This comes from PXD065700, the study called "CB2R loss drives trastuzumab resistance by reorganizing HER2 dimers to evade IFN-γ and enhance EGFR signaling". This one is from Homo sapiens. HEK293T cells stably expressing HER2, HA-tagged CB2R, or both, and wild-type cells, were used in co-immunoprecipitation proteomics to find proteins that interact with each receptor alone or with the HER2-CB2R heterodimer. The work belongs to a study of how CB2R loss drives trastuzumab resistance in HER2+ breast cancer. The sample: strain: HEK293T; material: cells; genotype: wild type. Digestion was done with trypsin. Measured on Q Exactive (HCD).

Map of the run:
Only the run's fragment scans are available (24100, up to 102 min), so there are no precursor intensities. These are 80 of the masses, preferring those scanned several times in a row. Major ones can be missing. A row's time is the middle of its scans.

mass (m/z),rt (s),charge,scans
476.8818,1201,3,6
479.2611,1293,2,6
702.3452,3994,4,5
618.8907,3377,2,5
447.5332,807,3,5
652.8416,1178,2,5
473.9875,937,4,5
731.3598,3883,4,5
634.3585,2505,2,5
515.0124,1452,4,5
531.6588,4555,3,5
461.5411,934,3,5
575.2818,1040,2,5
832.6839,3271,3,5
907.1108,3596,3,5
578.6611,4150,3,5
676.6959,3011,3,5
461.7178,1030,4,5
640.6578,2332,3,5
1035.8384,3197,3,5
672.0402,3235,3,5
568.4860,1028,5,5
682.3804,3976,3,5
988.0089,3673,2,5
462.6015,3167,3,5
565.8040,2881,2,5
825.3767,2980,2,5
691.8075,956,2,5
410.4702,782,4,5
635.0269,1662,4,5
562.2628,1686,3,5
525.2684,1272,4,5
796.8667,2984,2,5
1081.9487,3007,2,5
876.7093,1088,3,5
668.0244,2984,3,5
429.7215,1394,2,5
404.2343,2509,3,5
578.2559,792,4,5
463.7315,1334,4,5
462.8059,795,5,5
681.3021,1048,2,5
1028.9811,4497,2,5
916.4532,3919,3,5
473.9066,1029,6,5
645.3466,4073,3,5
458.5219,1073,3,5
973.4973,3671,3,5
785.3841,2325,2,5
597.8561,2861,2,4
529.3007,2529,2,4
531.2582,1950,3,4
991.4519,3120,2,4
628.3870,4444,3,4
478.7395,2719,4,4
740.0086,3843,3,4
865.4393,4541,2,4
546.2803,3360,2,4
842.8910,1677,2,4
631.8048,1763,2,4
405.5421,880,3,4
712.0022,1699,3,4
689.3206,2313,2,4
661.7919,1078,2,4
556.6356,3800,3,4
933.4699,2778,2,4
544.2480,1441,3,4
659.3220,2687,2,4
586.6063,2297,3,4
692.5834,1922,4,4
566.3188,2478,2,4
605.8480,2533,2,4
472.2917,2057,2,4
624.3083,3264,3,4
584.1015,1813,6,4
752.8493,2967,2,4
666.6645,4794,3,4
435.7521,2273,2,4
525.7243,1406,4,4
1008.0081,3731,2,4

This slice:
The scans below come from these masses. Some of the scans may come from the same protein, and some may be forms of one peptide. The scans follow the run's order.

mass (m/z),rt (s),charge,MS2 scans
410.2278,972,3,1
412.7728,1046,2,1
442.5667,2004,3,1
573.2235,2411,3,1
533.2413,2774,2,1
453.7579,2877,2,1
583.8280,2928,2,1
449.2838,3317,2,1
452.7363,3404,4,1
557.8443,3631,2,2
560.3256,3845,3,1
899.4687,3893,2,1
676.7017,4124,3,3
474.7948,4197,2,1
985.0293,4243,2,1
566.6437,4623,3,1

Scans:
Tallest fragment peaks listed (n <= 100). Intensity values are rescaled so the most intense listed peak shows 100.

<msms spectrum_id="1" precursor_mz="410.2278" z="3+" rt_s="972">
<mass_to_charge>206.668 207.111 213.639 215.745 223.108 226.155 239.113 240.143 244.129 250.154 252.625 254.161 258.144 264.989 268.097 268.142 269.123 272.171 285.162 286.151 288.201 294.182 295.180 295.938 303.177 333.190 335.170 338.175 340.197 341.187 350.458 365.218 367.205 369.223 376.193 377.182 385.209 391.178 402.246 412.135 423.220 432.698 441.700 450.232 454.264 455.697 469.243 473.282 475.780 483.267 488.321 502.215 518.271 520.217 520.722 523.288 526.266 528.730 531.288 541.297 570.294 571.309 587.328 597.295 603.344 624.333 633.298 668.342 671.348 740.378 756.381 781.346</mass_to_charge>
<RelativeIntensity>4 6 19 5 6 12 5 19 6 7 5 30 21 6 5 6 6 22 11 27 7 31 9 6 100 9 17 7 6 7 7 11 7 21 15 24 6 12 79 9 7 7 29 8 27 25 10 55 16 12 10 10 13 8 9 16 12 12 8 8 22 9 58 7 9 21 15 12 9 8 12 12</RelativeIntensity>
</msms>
What each peak is: 303.177 = y2; 402.246 = y3; 473.282 = y4; 587.328 = y5; 258.144 = b2; 454.264 = b4; 541.297 = b5; 756.381 = b7; 286.151 = y2-NH3; 570.294 = y5-NH3; 671.348 = y6-NH3; 523.288 = b5-H2O; 624.333 = b6-H2O; 385.209 = internal PVST
First choice: KEPVSTNAVQR - near certain
Protein: Pseudouridylate synthase RPUSD4, mitochondrial (RPUSD4, Q96CM3)

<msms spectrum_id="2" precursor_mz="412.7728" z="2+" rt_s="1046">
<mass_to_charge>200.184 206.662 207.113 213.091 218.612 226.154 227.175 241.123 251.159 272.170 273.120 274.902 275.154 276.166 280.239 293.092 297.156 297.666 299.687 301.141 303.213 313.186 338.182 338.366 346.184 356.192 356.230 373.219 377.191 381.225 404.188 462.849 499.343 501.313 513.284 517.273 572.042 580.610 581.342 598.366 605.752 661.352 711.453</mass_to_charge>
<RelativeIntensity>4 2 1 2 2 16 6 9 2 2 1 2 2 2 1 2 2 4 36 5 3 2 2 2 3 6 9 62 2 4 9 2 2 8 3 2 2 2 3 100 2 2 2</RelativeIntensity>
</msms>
What each peak is: 276.166 = y2; 373.219 = y3; 501.313 = y4; 251.159 = y4++; 598.366 = y5; 299.687 = y5++; 711.453 = y6; 356.230 = y6++; 227.175 = b2; 356.192 = y3-NH3; 581.342 = y5-NH3; 226.154 = internal PK
First choice: ILPKPTR - near certain
Protein: Small ribosomal subunit protein eS7 (RPS7, P62081)

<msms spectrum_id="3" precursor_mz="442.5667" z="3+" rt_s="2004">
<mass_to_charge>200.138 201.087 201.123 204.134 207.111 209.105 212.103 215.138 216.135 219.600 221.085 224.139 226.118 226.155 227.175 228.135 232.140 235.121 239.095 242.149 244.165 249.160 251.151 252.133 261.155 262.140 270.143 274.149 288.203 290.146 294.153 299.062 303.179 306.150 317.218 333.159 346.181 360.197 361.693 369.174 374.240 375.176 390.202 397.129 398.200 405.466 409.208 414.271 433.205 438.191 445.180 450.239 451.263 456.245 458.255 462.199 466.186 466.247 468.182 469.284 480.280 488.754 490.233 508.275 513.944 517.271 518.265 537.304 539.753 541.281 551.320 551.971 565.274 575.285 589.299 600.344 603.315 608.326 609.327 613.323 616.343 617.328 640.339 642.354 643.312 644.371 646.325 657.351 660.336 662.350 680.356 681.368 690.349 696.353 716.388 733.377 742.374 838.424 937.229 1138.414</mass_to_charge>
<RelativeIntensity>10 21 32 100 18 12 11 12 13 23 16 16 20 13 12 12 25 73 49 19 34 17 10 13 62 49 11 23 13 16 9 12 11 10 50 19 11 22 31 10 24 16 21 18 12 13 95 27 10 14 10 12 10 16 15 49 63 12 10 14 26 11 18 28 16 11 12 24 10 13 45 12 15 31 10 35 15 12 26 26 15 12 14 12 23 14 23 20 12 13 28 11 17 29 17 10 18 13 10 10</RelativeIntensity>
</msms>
What each peak is: 204.134 = y2; 317.218 = y3; 480.280 = y4; 551.320 = y5; 680.356 = y6; 333.159 = b2; 462.199 = b3; 575.285 = b4; 646.325 = b5; 662.350 = y6-H2O; 733.377 = y7-H2O; 488.754 = y9-NH3++; 398.200 = b3-CH4SO; 445.180 = b3-NH3
First choice: [Carbamidomethyl]-M[Oxidation]KEIAEAYLGK - toss-up; or M[Oxidation]K[Carbamidomethyl]EIAEAYLGK - long shot
Protein: Heat shock cognate 71 kDa protein (HSPA8, P11142), if the peptide is right

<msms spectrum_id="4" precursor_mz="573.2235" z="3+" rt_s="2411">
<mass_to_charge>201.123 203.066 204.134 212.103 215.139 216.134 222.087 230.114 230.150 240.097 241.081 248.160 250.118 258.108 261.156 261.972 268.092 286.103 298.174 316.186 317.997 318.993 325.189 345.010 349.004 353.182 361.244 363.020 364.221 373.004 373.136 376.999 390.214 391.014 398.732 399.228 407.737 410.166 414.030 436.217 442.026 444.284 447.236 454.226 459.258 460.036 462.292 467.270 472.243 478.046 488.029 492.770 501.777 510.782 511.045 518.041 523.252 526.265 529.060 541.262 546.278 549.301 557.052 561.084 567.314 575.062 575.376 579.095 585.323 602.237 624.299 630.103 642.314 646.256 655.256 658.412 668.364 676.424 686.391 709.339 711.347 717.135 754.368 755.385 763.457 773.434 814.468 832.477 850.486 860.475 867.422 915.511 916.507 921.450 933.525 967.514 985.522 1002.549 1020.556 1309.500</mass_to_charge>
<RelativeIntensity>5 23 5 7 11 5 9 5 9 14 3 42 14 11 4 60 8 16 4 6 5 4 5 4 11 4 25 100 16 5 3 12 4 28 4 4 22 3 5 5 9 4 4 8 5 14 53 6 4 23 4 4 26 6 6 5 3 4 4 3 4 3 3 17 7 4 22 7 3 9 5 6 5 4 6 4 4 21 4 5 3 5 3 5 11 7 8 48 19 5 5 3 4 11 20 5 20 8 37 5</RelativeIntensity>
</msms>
What each peak is: no assignments
First choice: not identified

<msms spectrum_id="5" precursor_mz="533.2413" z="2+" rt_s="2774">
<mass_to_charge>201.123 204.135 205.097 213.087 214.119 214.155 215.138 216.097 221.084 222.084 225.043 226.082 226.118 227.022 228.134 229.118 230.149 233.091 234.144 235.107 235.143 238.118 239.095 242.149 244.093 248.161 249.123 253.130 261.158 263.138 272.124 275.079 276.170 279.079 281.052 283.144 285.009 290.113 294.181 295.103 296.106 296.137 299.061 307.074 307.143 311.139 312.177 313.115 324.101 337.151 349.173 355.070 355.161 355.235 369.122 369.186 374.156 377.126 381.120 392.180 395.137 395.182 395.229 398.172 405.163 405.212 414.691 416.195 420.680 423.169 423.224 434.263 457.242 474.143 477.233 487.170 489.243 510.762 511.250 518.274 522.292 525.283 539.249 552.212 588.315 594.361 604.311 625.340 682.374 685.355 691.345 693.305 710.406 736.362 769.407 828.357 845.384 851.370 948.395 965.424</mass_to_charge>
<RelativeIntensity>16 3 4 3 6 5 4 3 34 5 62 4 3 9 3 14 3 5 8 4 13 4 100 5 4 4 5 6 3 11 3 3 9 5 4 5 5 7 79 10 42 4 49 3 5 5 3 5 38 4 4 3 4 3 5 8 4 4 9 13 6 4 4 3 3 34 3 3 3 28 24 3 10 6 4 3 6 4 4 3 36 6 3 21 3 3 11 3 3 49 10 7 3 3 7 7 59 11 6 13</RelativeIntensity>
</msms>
What each peak is: 294.181 = y2; 423.224 = y3; 522.292 = y4; 685.355 = y5; 845.384 = y6; 381.120 = b3; 276.170 = y2-H2O; 405.212 = y3-H2O; 828.357 = y6-NH3; 392.180 = internal YVE; 423.169 = internal C[Carbamidomethyl]YV; 539.249 = internal YVEF; 552.212 = internal C[Carbamidomethyl]YVE
First choice: GYC[Carbamidomethyl]YVEFK - near certain
Protein: Spliceosome associated factor 3, U4/U6 recycling protein (SART3, Q15020)

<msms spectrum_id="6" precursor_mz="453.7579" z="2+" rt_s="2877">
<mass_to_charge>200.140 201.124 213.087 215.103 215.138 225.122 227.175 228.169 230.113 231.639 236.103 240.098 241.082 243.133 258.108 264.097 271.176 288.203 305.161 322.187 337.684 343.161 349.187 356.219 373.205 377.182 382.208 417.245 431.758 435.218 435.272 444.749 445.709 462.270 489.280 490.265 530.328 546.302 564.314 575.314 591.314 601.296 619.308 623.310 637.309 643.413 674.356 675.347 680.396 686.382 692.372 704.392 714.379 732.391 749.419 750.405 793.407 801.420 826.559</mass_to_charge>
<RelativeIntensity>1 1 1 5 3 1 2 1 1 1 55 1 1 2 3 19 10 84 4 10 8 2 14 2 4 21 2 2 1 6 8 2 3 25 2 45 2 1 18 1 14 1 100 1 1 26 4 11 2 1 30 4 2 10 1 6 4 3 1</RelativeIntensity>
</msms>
What each peak is: 288.203 = y2; 435.272 = y3; 564.314 = y4; 230.113 = b2; 619.308 = b5; 732.391 = b6; 271.176 = y2-NH3; 546.302 = y4-H2O; 213.087 = b2-NH3; 601.296 = b5-H2O; 714.379 = b6-H2O; 591.314 = a5; 704.392 = a6; 444.749 = prec-H2O++
First choice: QTLEFLR - very likely
Protein: Ubiquilin-3 (UBQLN3, Q9H347)

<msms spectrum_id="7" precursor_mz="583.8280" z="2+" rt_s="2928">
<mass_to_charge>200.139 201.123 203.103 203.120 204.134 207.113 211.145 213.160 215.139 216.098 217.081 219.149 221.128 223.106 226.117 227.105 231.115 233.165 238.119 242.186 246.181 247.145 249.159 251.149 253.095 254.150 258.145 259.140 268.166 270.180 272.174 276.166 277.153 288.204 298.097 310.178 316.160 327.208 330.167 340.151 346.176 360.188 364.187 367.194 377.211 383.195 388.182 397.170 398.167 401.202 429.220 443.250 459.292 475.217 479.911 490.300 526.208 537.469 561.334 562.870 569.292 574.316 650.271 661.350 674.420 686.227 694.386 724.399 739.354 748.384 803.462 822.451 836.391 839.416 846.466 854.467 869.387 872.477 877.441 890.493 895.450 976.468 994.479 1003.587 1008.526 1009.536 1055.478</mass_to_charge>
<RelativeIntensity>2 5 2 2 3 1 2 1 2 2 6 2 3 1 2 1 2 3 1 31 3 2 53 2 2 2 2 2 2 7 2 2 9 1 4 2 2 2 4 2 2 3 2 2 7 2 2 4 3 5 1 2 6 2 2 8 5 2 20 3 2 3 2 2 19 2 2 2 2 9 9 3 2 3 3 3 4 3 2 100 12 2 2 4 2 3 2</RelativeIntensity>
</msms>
What each peak is: 276.166 = y2; 377.211 = y3; 490.300 = y4; 561.334 = y5; 674.420 = y6; 803.462 = y7; 890.493 = y8; 1003.587 = y9; 277.153 = b2; 364.187 = b3; 360.188 = y3-NH3; 872.477 = y8-H2O; 259.140 = b2-H2O; 346.176 = b3-H2O; 475.217 = b4-H2O; 249.159 = a2; 201.123 = internal IS; 203.103 = internal TT; 215.139 = internal IT; 217.081 = internal SE; 330.167 = internal ISE; 401.202 = internal SELA; 443.250 = internal ISEL
First choice: YISELAITTR - near certain
Protein: Ubiquitin carboxyl-terminal hydrolase 9X (USP9X, Q93008)

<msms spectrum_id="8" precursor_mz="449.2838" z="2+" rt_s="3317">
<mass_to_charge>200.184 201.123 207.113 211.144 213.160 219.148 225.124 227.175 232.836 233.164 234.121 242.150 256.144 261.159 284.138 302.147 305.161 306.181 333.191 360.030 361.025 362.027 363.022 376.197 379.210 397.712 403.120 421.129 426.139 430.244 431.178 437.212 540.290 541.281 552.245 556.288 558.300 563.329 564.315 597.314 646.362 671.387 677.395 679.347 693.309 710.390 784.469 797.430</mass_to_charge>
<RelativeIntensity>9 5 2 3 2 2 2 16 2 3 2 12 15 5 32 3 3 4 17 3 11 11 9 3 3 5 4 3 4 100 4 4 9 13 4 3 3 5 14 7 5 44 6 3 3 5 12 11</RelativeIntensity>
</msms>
What each peak is: 333.191 = y2; 430.244 = y3; 558.300 = y4; 671.387 = y5; 784.469 = y6; 227.175 = b2; 540.290 = y4-H2O; 541.281 = y4-NH3; 242.150 = internal LQ; 256.144 = internal PW-CO; 284.138 = internal PW
First choice: LILQPWK - near certain
Protein: Tuftelin-interacting protein 11 (TFIP11, Q9UBB9)

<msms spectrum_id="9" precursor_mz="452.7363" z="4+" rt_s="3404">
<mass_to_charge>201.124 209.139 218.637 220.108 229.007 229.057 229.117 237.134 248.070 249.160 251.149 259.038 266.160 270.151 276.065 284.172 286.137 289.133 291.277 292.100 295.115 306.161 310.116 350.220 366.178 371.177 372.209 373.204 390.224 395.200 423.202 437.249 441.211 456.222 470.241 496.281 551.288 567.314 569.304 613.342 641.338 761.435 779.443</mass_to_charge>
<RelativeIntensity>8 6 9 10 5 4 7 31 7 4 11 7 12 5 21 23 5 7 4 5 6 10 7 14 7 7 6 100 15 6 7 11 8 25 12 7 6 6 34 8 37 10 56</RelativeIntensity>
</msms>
What each peak is: 284.172 = y2; 456.222 = y4; 569.304 = y5; 779.443 = y7; 390.224 = y7++; 470.241 = y8++; 237.134 = b2; 350.220 = b3; 437.249 = b4; 641.338 = b6; 266.160 = y2-H2O; 551.288 = y5-H2O; 761.435 = y7-H2O; 209.139 = a2; 613.342 = a6; 201.124 = internal LS; 229.117 = internal LD; 248.070 = internal DC[Carbamidomethyl]-CO; 251.149 = internal HL; 276.065 = internal DC[Carbamidomethyl]; 286.137 = internal GLD; 310.116 = internal GDH; 371.177 = internal C[Carbamidomethyl]PI; 423.202 = internal LGDH
First choice: VHLSFGLDC[Carbamidomethyl]PILGDHK - near certain
Protein: Pseudouridylate synthase RPUSD4, mitochondrial (RPUSD4, Q96CM3)

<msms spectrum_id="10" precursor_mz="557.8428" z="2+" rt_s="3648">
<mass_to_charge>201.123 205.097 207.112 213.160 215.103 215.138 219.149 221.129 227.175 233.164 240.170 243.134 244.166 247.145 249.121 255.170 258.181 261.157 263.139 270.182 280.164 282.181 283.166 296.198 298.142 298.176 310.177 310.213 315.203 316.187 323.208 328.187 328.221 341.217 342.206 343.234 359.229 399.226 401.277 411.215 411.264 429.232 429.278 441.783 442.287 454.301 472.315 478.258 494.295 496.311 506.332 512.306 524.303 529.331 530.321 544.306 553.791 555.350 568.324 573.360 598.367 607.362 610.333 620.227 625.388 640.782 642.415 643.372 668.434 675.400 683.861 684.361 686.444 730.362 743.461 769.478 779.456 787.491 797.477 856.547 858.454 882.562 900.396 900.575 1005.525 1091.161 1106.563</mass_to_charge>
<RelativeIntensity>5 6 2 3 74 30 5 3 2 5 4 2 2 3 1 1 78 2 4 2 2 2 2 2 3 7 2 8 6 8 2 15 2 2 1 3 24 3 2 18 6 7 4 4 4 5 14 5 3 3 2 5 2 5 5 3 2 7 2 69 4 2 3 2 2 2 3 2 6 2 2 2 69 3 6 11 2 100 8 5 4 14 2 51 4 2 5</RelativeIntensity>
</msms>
What each peak is: 787.491 = y6; 900.575 = y7; 215.103 = b2; 328.187 = b3; 399.226 = b4; 310.177 = b3-H2O
First choice: DVLAWVKKR - very likely
Protein: HUWE1-associated protein modifying stress responses 1 (HAPSTR1, Q14CZ0)
Probably mixed in: GFVFITFKEEEPVK, charge 3, m/z 557.30; its peaks: 205.097 = b2; 343.234 = y3; 730.362 = y6; 858.454 = y7; 1005.525 = y8

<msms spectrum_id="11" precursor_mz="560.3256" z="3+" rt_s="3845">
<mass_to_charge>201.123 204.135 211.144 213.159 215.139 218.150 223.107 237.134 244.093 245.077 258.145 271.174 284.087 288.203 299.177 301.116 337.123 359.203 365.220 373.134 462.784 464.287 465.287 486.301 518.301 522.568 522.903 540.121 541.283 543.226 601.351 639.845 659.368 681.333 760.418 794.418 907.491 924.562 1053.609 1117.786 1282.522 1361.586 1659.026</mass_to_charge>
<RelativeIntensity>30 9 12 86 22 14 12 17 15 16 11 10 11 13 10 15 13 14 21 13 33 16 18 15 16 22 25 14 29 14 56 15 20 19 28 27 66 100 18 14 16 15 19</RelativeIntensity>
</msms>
What each peak is: 218.150 = y2; 365.220 = y3; 464.287 = y4; 601.351 = y5; 924.562 = y8; 462.784 = y8++; 1053.609 = y9; 213.159 = b2; 201.123 = y2-NH3; 518.301 = y9-H2O++; 639.845 = y11-H2O++; 211.144 = internal PL; 237.134 = internal HV; 244.093 = internal QD; 245.077 = internal DE; 301.116 = internal GQD; 373.134 = internal QDE
First choice: VLLGQDEPLIHVFAK - near certain
Protein: Proteasome assembly chaperone 3 (PSMG3, Q9BT73)

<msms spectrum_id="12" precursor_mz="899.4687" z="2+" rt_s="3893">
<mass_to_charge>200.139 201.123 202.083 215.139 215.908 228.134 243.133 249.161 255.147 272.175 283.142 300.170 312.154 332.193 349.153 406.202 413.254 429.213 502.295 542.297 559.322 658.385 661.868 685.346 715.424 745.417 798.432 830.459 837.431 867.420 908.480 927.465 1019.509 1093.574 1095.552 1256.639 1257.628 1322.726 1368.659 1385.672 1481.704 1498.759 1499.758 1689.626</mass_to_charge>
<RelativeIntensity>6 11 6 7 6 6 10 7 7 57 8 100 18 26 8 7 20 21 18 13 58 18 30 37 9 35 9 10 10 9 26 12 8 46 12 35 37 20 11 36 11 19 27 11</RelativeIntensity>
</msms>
What each peak is: 332.193 = y3; 502.295 = y5; 559.322 = y6; 658.385 = y7; 745.417 = y8; 908.480 = y9; 1093.574 = y11; 1256.639 = y12; 1385.672 = y13; 1498.759 = y14; 300.170 = b2; 413.254 = b3; 542.297 = b4; 1019.509 = y10-NH3; 1368.659 = y13-NH3; 1481.704 = y14-NH3; 272.175 = a2; 215.139 = internal LE-CO; 228.134 = internal GGI; 243.133 = internal LE; 349.153 = internal YGQ; 429.213 = internal WLE; 1499.758 = y14 isotope
First choice: IWLEYGQYSVGGIGQK - near certain
Protein: Spliceosome associated factor 3, U4/U6 recycling protein (SART3, Q15020)

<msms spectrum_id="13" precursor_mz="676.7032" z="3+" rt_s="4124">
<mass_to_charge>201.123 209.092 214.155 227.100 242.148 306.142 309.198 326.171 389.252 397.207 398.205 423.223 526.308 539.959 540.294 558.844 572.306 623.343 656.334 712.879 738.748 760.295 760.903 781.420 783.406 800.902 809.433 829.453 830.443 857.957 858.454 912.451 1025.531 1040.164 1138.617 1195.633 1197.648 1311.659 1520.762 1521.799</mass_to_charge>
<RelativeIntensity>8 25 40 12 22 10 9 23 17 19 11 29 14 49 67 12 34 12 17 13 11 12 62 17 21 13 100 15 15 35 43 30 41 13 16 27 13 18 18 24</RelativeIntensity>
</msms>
What each peak is: 389.252 = y3; 526.308 = y4; 783.406 = y6; 912.451 = y7; 1025.531 = y8; 1195.633 = y10; 760.903 = y13++; 809.433 = y14++; 857.957 = y15++; 572.306 = y15+++; 326.171 = internal PLD; 397.207 = internal PLDA; 423.223 = internal PPLD; 858.454 = y15++ isotope
First choice: AIEPPPLDAVIEAE[Carbamidomethyl]HTLR - likely
Protein: ATP-dependent RNA helicase A (DHX9, Q08211), if the peptide is right

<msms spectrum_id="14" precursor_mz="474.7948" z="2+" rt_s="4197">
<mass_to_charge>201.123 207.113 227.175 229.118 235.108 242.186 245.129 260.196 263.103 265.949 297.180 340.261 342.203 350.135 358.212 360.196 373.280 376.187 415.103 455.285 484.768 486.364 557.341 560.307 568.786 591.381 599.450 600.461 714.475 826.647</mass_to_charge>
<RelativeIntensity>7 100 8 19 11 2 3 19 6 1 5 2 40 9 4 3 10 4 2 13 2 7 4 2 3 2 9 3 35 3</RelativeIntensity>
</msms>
What each peak is: 260.196 = y2; 373.280 = y3; 486.364 = y4; 599.450 = y5; 714.475 = y6; 235.108 = b2; 350.135 = b3; 242.186 = y2-H2O; 207.113 = a2; 201.123 = internal DL-CO; 227.175 = internal LL; 229.118 = internal DL; 263.103 = internal FD; 340.261 = internal LLI; 342.203 = internal DLL; 376.187 = internal FDL; 455.285 = internal DLLI
First choice: SFDLLILK - near certain
Protein: THO complex subunit 2 (THOC2, Q8NI27)

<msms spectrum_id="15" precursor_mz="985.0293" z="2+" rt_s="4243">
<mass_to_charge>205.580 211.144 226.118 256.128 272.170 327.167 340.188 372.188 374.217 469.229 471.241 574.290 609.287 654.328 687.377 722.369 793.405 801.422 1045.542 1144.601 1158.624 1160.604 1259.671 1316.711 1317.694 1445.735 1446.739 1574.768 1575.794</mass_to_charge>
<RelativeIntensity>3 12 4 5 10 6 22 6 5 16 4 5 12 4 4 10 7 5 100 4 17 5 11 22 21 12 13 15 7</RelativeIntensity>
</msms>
What each peak is: 374.217 = y3; 574.290 = y5; 687.377 = y6; 801.422 = y7; 1045.542 = y9; 1158.624 = y10; 1259.671 = y11; 1316.711 = y12; 1445.735 = y13; 1574.768 = y14; 793.405 = b8-H2O; 211.144 = internal PL; 340.188 = internal PLE; 469.229 = internal PLEE; 1446.739 = y13 isotope
First choice: IAPLEEGTLPFNLAEAQR - near certain
Protein: Electrogenic aspartate/glutamate antiporter SLC25A13, mitochondrial (SLC25A13, Q9UJS0)

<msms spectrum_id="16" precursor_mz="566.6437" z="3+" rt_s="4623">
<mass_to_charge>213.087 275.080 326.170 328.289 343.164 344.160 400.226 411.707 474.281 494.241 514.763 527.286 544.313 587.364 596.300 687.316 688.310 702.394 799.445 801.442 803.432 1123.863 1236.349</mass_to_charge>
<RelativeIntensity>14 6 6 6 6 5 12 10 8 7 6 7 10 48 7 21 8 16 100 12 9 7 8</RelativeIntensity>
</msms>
What each peak is: 474.281 = y3; 587.364 = y4; 702.394 = y5; 799.445 = y6; 400.226 = y6++; 527.286 = b5; 687.316 = b6; 213.087 = internal PD; 275.080 = internal NC[Carbamidomethyl]; 326.170 = internal PDL
First choice: ALVENC[Carbamidomethyl]LVPDLWIR - very likely
Protein: Spliceosome associated factor 3, U4/U6 recycling protein (SART3, Q15020)

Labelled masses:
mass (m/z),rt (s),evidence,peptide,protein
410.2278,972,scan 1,KEPVSTNAVQR,RPUSD4
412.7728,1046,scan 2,ILPKPTR,RPS7
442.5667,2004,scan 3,[Carbamidomethyl]-M[Oxidation]KEIAEAYLGK (uncertain),"HSPA8, if the peptide is right"
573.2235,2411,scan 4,unassigned,-
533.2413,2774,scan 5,GYC[Carbamidomethyl]YVEFK,SART3
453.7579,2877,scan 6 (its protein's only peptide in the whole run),QTLEFLR,UBQLN3 (rests on one peptide)
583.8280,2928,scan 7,YISELAITTR,USP9X
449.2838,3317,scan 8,LILQPWK,TFIP11
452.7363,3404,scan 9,VHLSFGLDC[Carbamidomethyl]PILGDHK,RPUSD4
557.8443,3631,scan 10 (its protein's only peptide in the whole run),DVLAWVKKR,HAPSTR1 (rests on one peptide)
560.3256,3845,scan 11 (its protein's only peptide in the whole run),VLLGQDEPLIHVFAK,PSMG3 (rests on one peptide)
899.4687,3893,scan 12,IWLEYGQYSVGGIGQK,SART3
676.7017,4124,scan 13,AIEPPPLDAVIEAE[Carbamidomethyl]HTLR (uncertain),"DHX9, if the peptide is right"
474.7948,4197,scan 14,SFDLLILK,THOC2
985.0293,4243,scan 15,IAPLEEGTLPFNLAEAQR,SLC25A13
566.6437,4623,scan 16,ALVENC[Carbamidomethyl]LVPDLWIR,SART3

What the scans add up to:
- Scans 1 and 9: 2 peptides of Pseudouridylate synthase RPUSD4, mitochondrial (RPUSD4, Q96CM3). These scans cover residues 61-71 and 273-288 of its 377 residues.
- Scans 5, 12 and 16: 3 peptides of Spliceosome associated factor 3, U4/U6 recycling protein (SART3, Q15020). These scans cover residues 185-200, 336-349 and 747-754 of its 963 residues.